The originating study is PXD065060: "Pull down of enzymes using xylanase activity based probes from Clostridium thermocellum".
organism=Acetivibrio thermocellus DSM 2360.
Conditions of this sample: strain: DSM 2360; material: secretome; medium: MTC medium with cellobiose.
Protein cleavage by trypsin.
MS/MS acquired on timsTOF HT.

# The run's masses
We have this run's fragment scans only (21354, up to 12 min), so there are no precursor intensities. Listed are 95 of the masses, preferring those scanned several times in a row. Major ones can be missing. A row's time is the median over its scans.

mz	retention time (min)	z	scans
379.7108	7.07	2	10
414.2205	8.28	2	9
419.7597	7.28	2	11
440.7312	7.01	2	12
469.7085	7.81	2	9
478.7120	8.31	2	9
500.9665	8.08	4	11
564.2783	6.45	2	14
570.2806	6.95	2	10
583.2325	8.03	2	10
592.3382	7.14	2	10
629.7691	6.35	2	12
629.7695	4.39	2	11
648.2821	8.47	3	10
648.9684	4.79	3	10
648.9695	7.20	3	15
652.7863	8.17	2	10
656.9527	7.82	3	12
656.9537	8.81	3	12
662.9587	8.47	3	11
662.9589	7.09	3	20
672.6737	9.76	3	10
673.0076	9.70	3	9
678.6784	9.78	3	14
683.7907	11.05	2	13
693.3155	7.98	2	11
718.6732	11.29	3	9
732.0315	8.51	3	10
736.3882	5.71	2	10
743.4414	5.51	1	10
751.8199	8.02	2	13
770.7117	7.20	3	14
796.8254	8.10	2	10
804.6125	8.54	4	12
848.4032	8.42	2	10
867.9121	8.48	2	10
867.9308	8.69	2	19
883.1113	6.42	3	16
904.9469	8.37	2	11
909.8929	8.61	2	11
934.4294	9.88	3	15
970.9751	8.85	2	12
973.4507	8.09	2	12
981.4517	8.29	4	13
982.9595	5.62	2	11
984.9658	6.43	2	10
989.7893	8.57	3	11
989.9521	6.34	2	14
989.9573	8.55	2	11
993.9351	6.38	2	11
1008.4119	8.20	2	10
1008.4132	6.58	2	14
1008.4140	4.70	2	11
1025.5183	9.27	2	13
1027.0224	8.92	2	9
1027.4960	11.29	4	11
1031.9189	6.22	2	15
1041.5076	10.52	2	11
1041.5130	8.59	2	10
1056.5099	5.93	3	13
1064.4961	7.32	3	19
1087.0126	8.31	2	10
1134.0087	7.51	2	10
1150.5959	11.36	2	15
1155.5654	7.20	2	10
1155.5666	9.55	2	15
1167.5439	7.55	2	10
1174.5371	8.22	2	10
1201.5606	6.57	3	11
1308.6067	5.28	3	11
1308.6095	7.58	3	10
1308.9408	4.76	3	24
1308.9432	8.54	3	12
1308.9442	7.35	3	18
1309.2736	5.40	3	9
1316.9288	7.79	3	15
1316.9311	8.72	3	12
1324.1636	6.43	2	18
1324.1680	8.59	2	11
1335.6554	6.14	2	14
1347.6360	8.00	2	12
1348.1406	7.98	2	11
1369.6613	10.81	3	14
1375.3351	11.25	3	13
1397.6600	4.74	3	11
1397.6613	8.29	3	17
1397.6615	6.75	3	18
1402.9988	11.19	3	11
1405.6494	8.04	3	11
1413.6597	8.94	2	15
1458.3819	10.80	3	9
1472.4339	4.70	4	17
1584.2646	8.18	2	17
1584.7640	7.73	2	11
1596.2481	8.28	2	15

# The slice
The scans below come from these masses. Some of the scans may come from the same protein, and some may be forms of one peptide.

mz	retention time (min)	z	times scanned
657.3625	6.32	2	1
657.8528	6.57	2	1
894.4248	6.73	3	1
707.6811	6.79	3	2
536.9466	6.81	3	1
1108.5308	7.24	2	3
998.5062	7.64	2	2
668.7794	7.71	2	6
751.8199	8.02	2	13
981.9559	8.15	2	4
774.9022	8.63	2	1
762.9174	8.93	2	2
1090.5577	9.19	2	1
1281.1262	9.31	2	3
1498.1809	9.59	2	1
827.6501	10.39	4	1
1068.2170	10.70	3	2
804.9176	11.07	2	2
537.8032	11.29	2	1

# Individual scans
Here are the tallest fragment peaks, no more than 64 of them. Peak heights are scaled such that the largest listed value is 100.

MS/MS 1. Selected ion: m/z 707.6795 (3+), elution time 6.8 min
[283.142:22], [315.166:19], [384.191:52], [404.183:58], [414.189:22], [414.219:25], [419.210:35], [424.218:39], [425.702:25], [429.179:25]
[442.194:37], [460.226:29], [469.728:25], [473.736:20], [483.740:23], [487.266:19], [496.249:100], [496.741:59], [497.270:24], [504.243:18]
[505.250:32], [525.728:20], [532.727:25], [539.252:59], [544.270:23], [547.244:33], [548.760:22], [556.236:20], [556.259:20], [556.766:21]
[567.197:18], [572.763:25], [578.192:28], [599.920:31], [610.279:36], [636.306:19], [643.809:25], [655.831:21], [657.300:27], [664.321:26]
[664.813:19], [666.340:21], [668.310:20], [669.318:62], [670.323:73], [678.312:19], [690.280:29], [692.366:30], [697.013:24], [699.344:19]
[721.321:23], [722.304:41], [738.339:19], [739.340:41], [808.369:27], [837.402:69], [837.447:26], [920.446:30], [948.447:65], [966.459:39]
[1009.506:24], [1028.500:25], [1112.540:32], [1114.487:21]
Proposed peptide: IPQSENPATAFQVQAN(deam)NYK
Reliability: 85%
Runners-up: other, probability 15%
Protein: Endo-1,4-beta-xylanase Z (xynZ, P10478)
Ions assigned: y3 +NYK = 424.218, y4 +N(deam) = 539.252, y5 +A = 610.279, y6 +Q = 738.339, y7^2 +V = 419.210, y9 +FQ = 1112.540, y9^2 = 556.766, b6 = 669.318, b8 +PA = 837.402, b10 +TA = 1009.506, y6-17 = 721.321, y8-17 = 948.447, b9-18 = 920.446, internal NPA = 283.142, internal PQSE = 442.194, internal PQSEN = 556.236

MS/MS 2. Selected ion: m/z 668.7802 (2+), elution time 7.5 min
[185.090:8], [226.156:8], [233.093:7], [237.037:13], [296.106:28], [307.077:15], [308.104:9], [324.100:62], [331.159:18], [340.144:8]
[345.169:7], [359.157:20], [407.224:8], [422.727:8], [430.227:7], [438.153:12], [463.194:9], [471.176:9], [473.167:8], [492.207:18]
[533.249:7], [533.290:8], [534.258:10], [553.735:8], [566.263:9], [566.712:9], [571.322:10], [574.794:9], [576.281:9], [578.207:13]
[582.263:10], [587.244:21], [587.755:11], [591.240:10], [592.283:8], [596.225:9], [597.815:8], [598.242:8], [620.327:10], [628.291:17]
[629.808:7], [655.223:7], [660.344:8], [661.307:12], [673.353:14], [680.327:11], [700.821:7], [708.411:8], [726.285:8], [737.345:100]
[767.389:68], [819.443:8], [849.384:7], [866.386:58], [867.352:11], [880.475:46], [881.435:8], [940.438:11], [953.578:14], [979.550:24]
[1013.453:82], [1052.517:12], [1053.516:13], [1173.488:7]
Proposed peptide: YC(cam)FEGFEDAAK
Reliability: 99%
Runners-up: n/a
Protein: Periplasmic binding protein/LacI transcriptional regulator (Cthe_0393, A3DCF2)
Ions assigned: y5 = 533.249, y6 +F = 680.327, y7 +G = 737.345, y8 +E = 866.386, y9 +F = 1013.453, y10 +C(cam) = 1173.488, y10^2 = 587.244, b2 +YC(cam) = 324.100, b3 +F = 471.176, a2 = 296.106

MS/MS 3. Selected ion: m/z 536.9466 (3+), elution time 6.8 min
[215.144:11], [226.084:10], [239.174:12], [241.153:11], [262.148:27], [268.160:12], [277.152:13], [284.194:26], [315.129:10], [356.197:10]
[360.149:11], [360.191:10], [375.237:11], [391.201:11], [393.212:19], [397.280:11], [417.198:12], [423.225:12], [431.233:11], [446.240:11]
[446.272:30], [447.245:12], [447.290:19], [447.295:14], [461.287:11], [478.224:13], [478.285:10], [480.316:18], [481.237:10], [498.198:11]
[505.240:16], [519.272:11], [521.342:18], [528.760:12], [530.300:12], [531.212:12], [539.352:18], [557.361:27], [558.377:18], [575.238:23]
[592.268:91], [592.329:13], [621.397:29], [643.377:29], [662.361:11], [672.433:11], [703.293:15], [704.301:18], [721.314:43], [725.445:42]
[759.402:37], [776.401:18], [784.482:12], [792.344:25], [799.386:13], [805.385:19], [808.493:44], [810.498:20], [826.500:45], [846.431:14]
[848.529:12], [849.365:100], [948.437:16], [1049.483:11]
Proposed peptide: IAVLYTVGAENSESR
Reliability: 99%
Runners-up: n/a
Protein: Periplasmic binding protein/LacI transcriptional regulator (Cthe_0393, A3DCF2)
Ions assigned: y2 +SR = 262.148, y4 +SE = 478.224, y5 +N = 592.268, y6 +E = 721.314, y7 +A = 792.344, y8 +G = 849.365, y9 +V = 948.437, y10 +T = 1049.483, b3 +IAV = 284.194, b4 +L = 397.280, y5-17 = 575.238, y6-18 = 703.293, b6-18 = 643.377, internal AEN = 315.129

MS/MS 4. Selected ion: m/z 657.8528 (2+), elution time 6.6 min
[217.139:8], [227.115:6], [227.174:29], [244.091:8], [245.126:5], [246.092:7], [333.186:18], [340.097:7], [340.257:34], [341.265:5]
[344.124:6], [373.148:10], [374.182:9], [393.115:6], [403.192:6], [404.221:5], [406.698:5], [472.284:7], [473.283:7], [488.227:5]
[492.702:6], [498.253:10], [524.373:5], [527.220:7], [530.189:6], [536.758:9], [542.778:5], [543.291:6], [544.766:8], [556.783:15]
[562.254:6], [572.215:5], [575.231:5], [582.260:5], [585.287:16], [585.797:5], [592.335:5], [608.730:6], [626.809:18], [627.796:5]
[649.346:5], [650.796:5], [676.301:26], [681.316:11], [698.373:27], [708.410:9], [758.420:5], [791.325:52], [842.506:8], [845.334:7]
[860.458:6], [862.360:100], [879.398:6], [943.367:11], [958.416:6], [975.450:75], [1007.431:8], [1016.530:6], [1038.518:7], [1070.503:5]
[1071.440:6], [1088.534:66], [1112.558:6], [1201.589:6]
Proposed peptide: IILLADNNN(deam)GTR
Reliability: 95%
Runners-up: n/a
Protein: Uncharacterized protein (Cthe_2806, A3DJ76)
Ions assigned: y3 +GTR = 333.186, y5 +NN(deam) = 562.254, y6 +N = 676.301, y7 +D = 791.325, y8 +A = 862.360, y9 +L = 975.450, y9^2 = 488.227, y10 +L = 1088.534, y10^2 = 544.766, b2 +II = 227.174, b3 +L = 340.257, b5 +LA = 524.373, y8-17 = 845.334, y9-17 = 958.416, y10-18 = 1070.503, parent-17^2 = 649.346

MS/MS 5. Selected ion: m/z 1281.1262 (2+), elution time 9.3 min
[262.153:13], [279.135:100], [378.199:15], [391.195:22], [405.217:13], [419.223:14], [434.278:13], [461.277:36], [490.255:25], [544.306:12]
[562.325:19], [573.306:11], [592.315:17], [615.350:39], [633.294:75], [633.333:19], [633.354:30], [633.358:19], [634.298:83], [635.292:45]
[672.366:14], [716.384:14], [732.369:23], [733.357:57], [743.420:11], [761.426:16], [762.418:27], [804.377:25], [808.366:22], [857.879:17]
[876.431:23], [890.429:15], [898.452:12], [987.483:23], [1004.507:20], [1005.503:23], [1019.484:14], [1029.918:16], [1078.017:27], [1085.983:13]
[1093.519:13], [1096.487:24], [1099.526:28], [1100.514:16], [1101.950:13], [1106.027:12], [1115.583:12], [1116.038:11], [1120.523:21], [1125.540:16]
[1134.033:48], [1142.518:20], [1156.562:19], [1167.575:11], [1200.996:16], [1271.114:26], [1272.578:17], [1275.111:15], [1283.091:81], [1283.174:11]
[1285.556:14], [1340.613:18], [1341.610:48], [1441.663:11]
Proposed peptide: none found

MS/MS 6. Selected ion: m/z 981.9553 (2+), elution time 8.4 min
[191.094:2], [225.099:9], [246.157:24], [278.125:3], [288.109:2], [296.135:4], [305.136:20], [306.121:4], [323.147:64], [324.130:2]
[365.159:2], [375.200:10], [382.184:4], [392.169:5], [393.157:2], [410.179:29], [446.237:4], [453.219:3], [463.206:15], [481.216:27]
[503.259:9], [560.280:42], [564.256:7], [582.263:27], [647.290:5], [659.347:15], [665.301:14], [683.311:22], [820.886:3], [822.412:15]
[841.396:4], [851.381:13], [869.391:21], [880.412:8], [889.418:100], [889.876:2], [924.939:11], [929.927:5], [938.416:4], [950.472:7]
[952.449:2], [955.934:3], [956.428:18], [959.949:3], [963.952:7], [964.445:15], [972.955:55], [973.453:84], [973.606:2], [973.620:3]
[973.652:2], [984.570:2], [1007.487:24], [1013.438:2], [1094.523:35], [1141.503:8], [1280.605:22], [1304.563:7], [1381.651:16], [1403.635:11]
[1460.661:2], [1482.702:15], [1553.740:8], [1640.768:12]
Proposed peptide: NAHSATTWSGQYVGGAEAR
Reliability: 99%
Runners-up: n/a
Protein: Streptavidin (P22629, Streptomyces avidinii), a common contaminant
Ions assigned: y2 +AR = 246.157, y3 +E = 375.200, y4 +A = 446.237, y5 +G = 503.259, y6 +G = 560.280, y7 +V = 659.347, y8 +Y = 822.412, y9 +Q = 950.472, y10 +G = 1007.487, y11 +S = 1094.523, y12 +W = 1280.605, y13 +T = 1381.651, y14 +T = 1482.702, y15 +A = 1553.740, y16 +S = 1640.768, y16^2 = 820.886, y17^2 +H = 889.418, y18^2 +A = 924.939, b3 +NAH = 323.147, b4 +S = 410.179, b5 +A = 481.216, b6 +T = 582.263, b7 +T = 683.311, b8 +W = 869.391, b9 +S = 956.428, b10 +G = 1013.438, b11 +Q = 1141.503, b12 +Y = 1304.563, b13 +V = 1403.635, b14 +G = 1460.661, y17-18^2 = 880.412, b3-18 = 305.136, b3-17 = 306.121, b4-18 = 392.169, b5-18 = 463.206, b6-18 = 564.256, b7-18 = 665.301, b8-18 = 851.381, b9-18 = 938.416, a4 = 382.184, a5 = 453.219, a8 = 841.396, parent-18^2 = 972.955, parent-17^2 = 973.453, internal HS = 225.099, internal AHS-18 = 278.125, internal AHS = 296.135

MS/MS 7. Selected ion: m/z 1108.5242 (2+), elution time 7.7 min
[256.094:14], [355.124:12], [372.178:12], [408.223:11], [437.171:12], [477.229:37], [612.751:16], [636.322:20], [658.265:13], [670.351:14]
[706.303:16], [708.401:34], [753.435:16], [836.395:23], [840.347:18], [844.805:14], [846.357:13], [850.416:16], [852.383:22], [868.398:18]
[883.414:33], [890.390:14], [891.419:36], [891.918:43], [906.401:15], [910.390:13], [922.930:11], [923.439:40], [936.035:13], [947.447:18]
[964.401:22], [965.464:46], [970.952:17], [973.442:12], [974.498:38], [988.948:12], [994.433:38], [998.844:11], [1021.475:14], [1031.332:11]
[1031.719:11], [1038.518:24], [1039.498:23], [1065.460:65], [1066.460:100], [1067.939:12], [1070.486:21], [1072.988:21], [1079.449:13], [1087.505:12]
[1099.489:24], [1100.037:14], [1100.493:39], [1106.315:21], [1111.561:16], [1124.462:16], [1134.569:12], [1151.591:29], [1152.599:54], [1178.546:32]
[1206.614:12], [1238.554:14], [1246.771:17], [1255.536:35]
Proposed peptide: EEIPDNAVVAIPNDGTNEYR
Reliability: 60%
Runners-up: other, probability 40%
Protein: Lipoprotein (Cthe_1555, A3DFQ2), if the peptide is right
Ions assigned: y9 = 1065.460, y10 +I = 1178.546, y17^2 = 922.930, b3 +EEI = 372.178, b8 = 868.398, b10 +VA = 1038.518, b11 +I = 1151.591, y18-17^2 = 970.952, b10-17 = 1021.475, b11-17 = 1134.569

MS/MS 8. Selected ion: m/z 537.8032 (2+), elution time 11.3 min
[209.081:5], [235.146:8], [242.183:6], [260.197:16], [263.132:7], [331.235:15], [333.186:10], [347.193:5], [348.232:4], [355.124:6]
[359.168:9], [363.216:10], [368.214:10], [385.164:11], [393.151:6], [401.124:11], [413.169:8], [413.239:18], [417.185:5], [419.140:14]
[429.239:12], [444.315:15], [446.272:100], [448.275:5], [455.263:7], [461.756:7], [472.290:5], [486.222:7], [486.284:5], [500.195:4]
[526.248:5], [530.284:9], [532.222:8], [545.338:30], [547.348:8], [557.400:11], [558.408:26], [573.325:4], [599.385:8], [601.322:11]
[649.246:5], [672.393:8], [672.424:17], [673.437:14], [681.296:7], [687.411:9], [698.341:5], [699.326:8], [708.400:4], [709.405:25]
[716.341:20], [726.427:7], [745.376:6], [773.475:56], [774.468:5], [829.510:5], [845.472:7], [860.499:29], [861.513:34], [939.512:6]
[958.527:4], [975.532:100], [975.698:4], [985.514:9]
Proposed peptide: VDSTDLALLK
Reliability: 99%
Runners-up: n/a
Protein: Carbohydrate binding family 6 (Cthe_2193, A3DHG6)
Ions assigned: y2 +LK = 260.197, y4 +AL = 444.315, y5 +L = 557.400, y6 +D = 672.424, y7 +T = 773.475, y8 +S = 860.499, y9 +D = 975.532, y2-18 = 242.183, b4-18 = 385.164, b5-18 = 500.195, internal DLAL = 413.239, internal DSTD = 419.140

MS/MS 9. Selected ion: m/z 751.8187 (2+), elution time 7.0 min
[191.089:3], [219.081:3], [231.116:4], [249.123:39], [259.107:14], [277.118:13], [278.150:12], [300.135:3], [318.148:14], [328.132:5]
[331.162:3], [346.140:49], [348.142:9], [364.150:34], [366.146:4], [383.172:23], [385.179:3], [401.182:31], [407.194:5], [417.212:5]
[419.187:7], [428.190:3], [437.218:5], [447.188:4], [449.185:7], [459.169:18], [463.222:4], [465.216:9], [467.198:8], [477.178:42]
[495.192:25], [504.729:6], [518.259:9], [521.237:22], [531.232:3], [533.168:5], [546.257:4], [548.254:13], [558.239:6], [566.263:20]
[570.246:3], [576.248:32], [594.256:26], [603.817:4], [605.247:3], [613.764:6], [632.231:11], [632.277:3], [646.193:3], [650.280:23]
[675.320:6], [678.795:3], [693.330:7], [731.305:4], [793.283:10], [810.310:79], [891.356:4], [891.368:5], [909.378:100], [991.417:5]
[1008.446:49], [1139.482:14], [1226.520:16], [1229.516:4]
Proposed peptide: EFSMVVC(cam)ENEMK
Reliability: 99%
Runners-up: n/a
Protein: Endo-1,4-beta-xylanase Z (xynZ, P10478)
Ions assigned: y2 +MK = 278.150, y3 +E = 407.194, y4 +N = 521.237, y5 +E = 650.280, y6 +C(cam) = 810.310, y7 +V = 909.378, y8 +V = 1008.446, y8^2 = 504.729, y9 +M = 1139.482, y9^2 = 570.246, y10 +S = 1226.520, y10^2 = 613.764, b2 +EF = 277.118, b3 +S = 364.150, b4 +M = 495.192, b5 +V = 594.256, b6 +V = 693.330, y5-18 = 632.277, y6-17 = 793.283, y7-18 = 891.368, y8-17 = 991.417, y10-17^2 = 605.247, b2-18 = 259.107, b3-18 = 346.140, b4-18 = 477.178, b5-18 = 576.248, b6-18 = 675.320, a2 = 249.123, a4 = 467.198, a5 = 566.263, internal SM = 219.081, internal MV = 231.116, internal SMV-18 = 300.135, internal SMV = 318.148, internal FSM = 366.146, internal SMVV = 417.212, internal FSMV = 465.216, internal C(cam)ENE = 533.168

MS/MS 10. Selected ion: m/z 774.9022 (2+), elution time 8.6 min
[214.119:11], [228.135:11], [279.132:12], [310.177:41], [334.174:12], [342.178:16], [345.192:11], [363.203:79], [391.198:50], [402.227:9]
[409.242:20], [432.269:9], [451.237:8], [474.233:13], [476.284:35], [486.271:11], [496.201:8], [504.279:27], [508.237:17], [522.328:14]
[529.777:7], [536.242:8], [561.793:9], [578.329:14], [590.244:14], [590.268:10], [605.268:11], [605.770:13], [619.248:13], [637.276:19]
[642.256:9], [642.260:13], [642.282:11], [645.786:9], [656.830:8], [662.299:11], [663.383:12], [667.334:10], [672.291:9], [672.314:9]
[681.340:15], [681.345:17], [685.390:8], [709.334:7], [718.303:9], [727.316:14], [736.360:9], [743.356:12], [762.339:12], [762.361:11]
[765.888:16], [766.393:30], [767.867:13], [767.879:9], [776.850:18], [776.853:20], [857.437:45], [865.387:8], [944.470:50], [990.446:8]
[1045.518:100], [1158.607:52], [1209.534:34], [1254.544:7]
Proposed peptide: GIGYITSGDYLVYK
Reliability: 99%
Runners-up: n/a
Protein: Endo-1,4-beta-xylanase Z (xynZ, P10478)
Ions assigned: y2 +YK = 310.177, y3 +V = 409.242, y4 +L = 522.328, y5 +Y = 685.390, y7 +GD = 857.437, y8 +S = 944.470, y9 +T = 1045.518, y10 +I = 1158.607, b3 +GIG = 228.135, b4 +Y = 391.198, b5 +I = 504.279, y12-17^2 = 681.340, b5-18 = 486.271, a4 = 363.203, a5 = 476.284, parent-18^2 = 765.888, parent-17^2 = 766.393, internal IGY = 334.174

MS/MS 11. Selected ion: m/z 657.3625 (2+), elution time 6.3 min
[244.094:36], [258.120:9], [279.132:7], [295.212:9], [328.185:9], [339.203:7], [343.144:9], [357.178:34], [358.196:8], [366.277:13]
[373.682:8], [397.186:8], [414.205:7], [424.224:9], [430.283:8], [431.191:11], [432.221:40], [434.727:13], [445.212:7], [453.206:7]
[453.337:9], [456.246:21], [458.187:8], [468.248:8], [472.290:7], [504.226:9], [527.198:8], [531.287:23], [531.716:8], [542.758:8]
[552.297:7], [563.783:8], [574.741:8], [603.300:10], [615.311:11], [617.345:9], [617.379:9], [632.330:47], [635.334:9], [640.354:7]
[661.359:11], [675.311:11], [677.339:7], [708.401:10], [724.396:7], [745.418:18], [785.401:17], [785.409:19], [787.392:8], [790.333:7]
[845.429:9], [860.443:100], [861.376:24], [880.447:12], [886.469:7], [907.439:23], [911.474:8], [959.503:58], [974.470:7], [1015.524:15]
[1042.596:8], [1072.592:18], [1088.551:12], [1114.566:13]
Compared with scan 4, the neutral mass is about 0.98 Da lighter. Moved by the same mass: that scan's y6 to 675.311, y7 to 790.333, y8 to 861.376, y9 to 974.470.
Proposed peptide: IILLADNNNGTR
Reliability: 90%
Runners-up: n/a
Protein: Uncharacterized protein (Cthe_2806, A3DJ76)
Ions assigned: y6 = 675.311, y7 +D = 790.333, y8 +A = 861.376, y8^2 = 431.191, y9 +L = 974.470, b4 = 453.337
Apparently also in the isolation window: DQIVDLTVGNNK/2 at m/z 658.34, with y5 = 531.287, y6 = 632.330, y7 = 745.418, b7 = 785.401, y8 = 860.443, y9 = 959.503, y10 = 1072.592

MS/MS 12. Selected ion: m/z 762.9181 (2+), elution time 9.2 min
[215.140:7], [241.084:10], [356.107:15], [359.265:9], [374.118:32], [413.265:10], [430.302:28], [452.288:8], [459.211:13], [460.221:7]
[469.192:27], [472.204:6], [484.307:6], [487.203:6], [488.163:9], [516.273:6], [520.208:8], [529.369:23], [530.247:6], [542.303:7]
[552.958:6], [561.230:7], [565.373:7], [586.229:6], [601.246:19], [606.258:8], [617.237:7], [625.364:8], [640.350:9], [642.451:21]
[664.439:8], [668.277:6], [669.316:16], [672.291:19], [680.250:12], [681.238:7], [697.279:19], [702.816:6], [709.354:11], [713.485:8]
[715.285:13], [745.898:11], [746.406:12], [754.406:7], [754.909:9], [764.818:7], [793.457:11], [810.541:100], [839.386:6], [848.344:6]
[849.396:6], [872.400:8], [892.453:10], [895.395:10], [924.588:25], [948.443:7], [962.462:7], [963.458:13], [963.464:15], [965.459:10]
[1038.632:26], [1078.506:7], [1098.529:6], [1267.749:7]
Proposed peptide: EEDLNNPAIVALVK
Reliability: 99%
Runners-up: n/a
Protein: Lipoprotein (Cthe_1555, A3DFQ2)
Ions assigned: y3 +LVK = 359.265, y4 +A = 430.302, y5 +V = 529.369, y6 +I = 642.451, y7 +A = 713.485, y8 +P = 810.541, y9 +N = 924.588, y10 +N = 1038.632, b3 +EED = 374.118, b4 +L = 487.203, b5 +N = 601.246, b6 +N = 715.285, y12-17^2 = 625.364, b2-18 = 241.084, b3-18 = 356.107, b4-18 = 469.192, b6-18 = 697.279, b10-17 = 1078.506, parent-17^2 = 754.406, internal PAIVA = 452.288, internal EDLN = 472.204, internal PAIVAL = 565.373, parent-17^2 13C = 754.909

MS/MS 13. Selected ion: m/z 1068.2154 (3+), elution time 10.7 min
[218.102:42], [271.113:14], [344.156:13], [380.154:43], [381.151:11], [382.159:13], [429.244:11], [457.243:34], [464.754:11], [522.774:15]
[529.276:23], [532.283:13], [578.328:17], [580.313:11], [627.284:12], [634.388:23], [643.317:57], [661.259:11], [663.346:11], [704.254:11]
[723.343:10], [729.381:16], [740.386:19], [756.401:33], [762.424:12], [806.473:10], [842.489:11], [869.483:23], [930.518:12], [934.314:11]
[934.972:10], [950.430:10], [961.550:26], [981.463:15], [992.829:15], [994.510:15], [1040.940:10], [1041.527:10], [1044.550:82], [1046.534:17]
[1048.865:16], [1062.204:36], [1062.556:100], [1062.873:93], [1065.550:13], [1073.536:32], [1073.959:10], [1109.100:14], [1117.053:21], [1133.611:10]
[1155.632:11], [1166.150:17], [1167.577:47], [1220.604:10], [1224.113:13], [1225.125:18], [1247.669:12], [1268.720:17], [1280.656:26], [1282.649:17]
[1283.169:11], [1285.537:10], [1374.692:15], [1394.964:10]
Proposed peptide: not identified

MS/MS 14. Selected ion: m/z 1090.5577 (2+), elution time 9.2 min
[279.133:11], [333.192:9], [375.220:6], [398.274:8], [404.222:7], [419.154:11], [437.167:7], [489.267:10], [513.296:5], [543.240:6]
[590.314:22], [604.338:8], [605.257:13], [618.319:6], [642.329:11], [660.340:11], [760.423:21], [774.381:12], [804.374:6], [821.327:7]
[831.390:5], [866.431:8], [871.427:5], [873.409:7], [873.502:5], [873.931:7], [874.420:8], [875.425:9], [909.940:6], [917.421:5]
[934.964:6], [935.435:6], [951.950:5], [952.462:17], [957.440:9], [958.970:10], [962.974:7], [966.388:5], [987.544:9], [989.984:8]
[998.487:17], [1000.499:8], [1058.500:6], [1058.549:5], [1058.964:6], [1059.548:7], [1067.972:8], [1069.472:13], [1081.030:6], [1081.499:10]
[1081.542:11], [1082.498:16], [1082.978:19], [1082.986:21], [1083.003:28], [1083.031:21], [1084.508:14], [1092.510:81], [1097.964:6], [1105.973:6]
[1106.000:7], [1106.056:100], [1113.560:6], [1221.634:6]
Proposed peptide: AIAGLSM(ox)GGGQSFNIGLTNLDK
Reliability: 99%
Runners-up: n/a
Protein: Endo-1,4-beta-xylanase Z (xynZ, P10478)
Ions assigned: y3 +LDK = 375.220, y4 +N = 489.267, y5 +T = 590.314, y7 +GL = 760.423, y8 +I = 873.502, y9 +N = 987.544, y11 +SF = 1221.634, y19^2 = 962.974, y20^2 +A = 998.487, b6 = 513.296, b7 +M(ox) = 660.340, b9 +GG = 774.381, b10 +G = 831.390, y20-17^2 = 989.984, b7-18 = 642.329, parent-64^2 = 1058.549, parent-18^2 = 1081.542

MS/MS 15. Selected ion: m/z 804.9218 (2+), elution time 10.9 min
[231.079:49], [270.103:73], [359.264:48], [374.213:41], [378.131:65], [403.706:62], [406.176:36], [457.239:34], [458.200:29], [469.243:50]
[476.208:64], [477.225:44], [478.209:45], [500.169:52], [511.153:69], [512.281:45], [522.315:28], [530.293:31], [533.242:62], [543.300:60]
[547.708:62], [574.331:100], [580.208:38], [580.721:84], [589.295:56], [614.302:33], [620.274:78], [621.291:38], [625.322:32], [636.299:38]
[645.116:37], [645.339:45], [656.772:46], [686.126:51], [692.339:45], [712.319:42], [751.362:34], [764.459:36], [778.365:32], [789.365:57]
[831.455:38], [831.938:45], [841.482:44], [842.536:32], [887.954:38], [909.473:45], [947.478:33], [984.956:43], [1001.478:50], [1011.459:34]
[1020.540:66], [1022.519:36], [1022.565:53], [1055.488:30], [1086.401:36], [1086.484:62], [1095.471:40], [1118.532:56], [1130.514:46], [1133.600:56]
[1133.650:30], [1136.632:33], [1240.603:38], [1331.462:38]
Proposed peptide: DNFVIAEFVSAIQR
Reliability: 90%
Runners-up: n/a
Protein: Fimbrial assembly family protein (Cthe_1102, A3DEF5)
Ions assigned: y5 = 574.331, y9 = 1020.540, y10 +I = 1133.650, b4 = 476.208, b5 +I = 589.295, b7 +AE = 789.365, b4-18 = 458.200

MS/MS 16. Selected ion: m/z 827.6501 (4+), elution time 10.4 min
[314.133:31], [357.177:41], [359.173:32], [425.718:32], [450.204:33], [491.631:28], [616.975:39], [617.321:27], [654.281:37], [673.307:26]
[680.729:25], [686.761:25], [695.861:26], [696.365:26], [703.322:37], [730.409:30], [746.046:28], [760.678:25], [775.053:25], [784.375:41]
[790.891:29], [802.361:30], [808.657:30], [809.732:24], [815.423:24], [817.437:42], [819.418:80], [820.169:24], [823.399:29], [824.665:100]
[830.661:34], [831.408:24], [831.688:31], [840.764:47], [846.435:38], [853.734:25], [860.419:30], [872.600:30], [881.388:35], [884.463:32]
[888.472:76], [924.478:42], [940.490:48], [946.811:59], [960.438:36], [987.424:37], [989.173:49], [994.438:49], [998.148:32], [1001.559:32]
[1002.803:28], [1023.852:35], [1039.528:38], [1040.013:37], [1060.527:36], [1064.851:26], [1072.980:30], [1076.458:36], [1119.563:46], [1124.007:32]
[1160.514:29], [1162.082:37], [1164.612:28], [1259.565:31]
Proposed peptide: GVPIDGVGFQC(cam)HFIN(deam)GMSPEYLASIDQNIK
Reliability: 50%
Runners-up: GVPIDGVGFQC(cam)HFINGMSPEYLASIDQNIK picked at isotope +1, probability 5%; other, probability 45%
A deamidated peptide is hard to tell from a heavier isotope of the unmodified one.
Protein: Endo-1,4-beta-xylanase Z (xynZ, P10478), if the peptide is right
Ions assigned, taking the likeliest candidate: y5 = 617.321, y6 +I = 730.409, y7 +S = 817.437, y8 +A = 888.472, y9 +L = 1001.559, y10 +Y = 1164.612, y12^2 +PE = 695.861, y12^2 13C = 696.365

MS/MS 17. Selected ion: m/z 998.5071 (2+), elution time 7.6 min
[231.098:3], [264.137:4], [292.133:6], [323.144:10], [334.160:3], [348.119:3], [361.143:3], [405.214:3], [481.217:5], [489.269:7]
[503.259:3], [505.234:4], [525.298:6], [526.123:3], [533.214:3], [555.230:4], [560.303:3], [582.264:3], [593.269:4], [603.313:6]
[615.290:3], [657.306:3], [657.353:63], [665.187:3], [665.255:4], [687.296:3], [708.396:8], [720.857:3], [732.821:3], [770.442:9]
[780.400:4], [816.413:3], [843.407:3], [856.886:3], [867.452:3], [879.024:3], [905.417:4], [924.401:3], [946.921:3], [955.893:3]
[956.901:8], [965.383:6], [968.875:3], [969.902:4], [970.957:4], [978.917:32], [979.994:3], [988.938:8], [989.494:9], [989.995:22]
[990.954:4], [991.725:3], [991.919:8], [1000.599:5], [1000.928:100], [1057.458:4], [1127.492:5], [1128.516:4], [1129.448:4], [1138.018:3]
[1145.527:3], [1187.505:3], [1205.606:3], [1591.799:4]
Proposed peptide: QYITDTYNGAVIPAKLDN
Reliability: 90%
Runners-up: n/a
Protein: Lipoprotein (Cthe_1555, A3DFQ2)
Ions assigned: y4 = 489.269, y5 +A = 560.303, y6 +P = 657.353, y7 +I = 770.442, y15 = 1591.799, b2 +QY = 292.133, b3 +I = 405.214, b10 = 1127.492, a2 = 264.137, parent-18^2 = 989.494, parent-17^2 = 989.995

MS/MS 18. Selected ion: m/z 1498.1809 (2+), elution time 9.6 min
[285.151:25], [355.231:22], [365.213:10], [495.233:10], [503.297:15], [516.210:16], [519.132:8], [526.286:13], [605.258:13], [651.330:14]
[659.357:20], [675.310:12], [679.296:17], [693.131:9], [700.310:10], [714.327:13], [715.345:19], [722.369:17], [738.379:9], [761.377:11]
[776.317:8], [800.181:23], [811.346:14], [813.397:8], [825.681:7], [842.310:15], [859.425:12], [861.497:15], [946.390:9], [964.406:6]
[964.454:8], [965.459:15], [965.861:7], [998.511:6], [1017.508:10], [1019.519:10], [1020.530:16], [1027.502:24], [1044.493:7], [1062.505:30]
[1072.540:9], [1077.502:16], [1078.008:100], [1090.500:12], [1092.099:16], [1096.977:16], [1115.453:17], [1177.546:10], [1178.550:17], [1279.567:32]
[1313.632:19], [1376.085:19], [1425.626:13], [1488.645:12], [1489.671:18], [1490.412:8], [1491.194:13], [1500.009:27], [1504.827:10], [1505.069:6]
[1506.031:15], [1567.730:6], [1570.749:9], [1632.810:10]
Proposed peptide: LAGIEDDVNVSEADAAFTDPDQAEEFVK
Reliability: 90%
Runners-up: n/a
Protein: Fructose-bisphosphate aldolase (Cthe_0349, A3DCA8)
Ions assigned: y5 = 651.330, y6 +A = 722.369, y8 +DQ = 965.459, y9 +P = 1062.505, y10 +D = 1177.546, y12 +FT = 1425.626, y14 +AA = 1567.730, b4 = 355.231, b7 +EDD = 714.327, b8 +V = 813.397, b13 = 1313.632, b16 +DAA = 1570.749, y9-18 = 1044.493, parent-17^2 = 1489.671

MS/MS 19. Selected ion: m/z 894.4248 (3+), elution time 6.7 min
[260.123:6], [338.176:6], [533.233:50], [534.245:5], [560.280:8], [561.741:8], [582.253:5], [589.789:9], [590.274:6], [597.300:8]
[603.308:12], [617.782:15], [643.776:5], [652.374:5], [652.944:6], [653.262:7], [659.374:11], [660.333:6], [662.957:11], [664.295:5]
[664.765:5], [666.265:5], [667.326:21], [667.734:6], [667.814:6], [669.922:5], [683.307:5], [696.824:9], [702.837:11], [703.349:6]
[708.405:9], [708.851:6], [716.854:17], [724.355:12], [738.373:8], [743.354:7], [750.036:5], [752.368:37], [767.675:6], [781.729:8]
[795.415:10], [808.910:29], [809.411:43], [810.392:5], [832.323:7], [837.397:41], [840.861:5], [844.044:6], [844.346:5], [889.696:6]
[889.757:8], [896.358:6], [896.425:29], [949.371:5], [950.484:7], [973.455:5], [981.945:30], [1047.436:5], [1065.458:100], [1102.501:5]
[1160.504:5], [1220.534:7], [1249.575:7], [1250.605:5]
Proposed peptide: YSSKEEIPDNAVVAIPNDGTNEYR
Reliability: 90%
Runners-up: n/a
Protein: Lipoprotein (Cthe_1555, A3DFQ2)
Ions assigned: y9 = 1065.458, y9^2 = 533.233, y11 +AI = 1249.575, y13^2 +VV = 724.355, b7 = 837.397, b11^2 = 617.782, b13^2 +VV = 716.854, b14^2 +A = 752.368, b15^2 +I = 808.910, y23-18^2 = 1250.605, b15^2 13C = 809.411

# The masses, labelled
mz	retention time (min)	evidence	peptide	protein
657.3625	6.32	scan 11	IILLADNNNGTR	Uncharacterized protein (A3DJ76)
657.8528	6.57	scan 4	IILLADNNN(deam)GTR	Uncharacterized protein (A3DJ76)
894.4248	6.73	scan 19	YSSKEEIPDNAVVAIPNDGTNEYR	Lipoprotein (A3DFQ2)
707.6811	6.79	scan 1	IPQSENPATAFQVQAN(deam)NYK	xynZ
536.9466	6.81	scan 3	IAVLYTVGAENSESR	Periplasmic binding protein/LacI transcriptional regulator (A3DCF2)
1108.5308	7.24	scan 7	EEIPDNAVVAIPNDGTNEYR (uncertain)	Lipoprotein (A3DFQ2), if the peptide is right
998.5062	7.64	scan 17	QYITDTYNGAVIPAKLDN	Lipoprotein (A3DFQ2)
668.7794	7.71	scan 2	YC(cam)FEGFEDAAK	Periplasmic binding protein/LacI transcriptional regulator (A3DCF2)
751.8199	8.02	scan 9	EFSMVVC(cam)ENEMK	xynZ
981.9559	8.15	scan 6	NAHSATTWSGQYVGGAEAR	Streptavidin (P22629) of Streptomyces avidinii, a contaminant
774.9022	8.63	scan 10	GIGYITSGDYLVYK	xynZ
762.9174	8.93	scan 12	EEDLNNPAIVALVK	Lipoprotein (A3DFQ2)
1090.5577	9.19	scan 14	AIAGLSM(ox)GGGQSFNIGLTNLDK	xynZ
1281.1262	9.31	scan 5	unknown	-
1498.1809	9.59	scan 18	LAGIEDDVNVSEADAAFTDPDQAEEFVK	Fructose-bisphosphate aldolase (A3DCA8)
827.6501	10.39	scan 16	GVPIDGVGFQC(cam)HFIN(deam)GMSPEYLASIDQNIK (uncertain)	xynZ, if the peptide is right
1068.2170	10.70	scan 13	unknown	-
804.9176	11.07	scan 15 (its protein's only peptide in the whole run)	DNFVIAEFVSAIQR	Fimbrial assembly family protein (A3DEF5) (rests on one peptide)
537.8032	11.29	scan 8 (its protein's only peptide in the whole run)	VDSTDLALLK	Carbohydrate binding family 6 (A3DHG6) (rests on one peptide)

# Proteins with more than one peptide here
- Scans 1, 9, 10 and 14: 4 peptides of Endo-1,4-beta-xylanase Z (xynZ, P10478). These scans cover residues 167-188, 326-339, 552-563 and 759-777 of its 837 residues. Scan 16 may belong here too.
- Scans 2 and 3: 2 peptides of Periplasmic binding protein/LacI transcriptional regulator (Cthe_0393, A3DCF2). These scans cover residues 56-66 and 165-179 of its 321 residues.
- Scans 12, 17 and 19: 3 peptides of Lipoprotein (Cthe_1555, A3DFQ2). These scans cover residues 143-166, 255-268 and 277-294 of its 294 residues. Scan 7 may belong here too.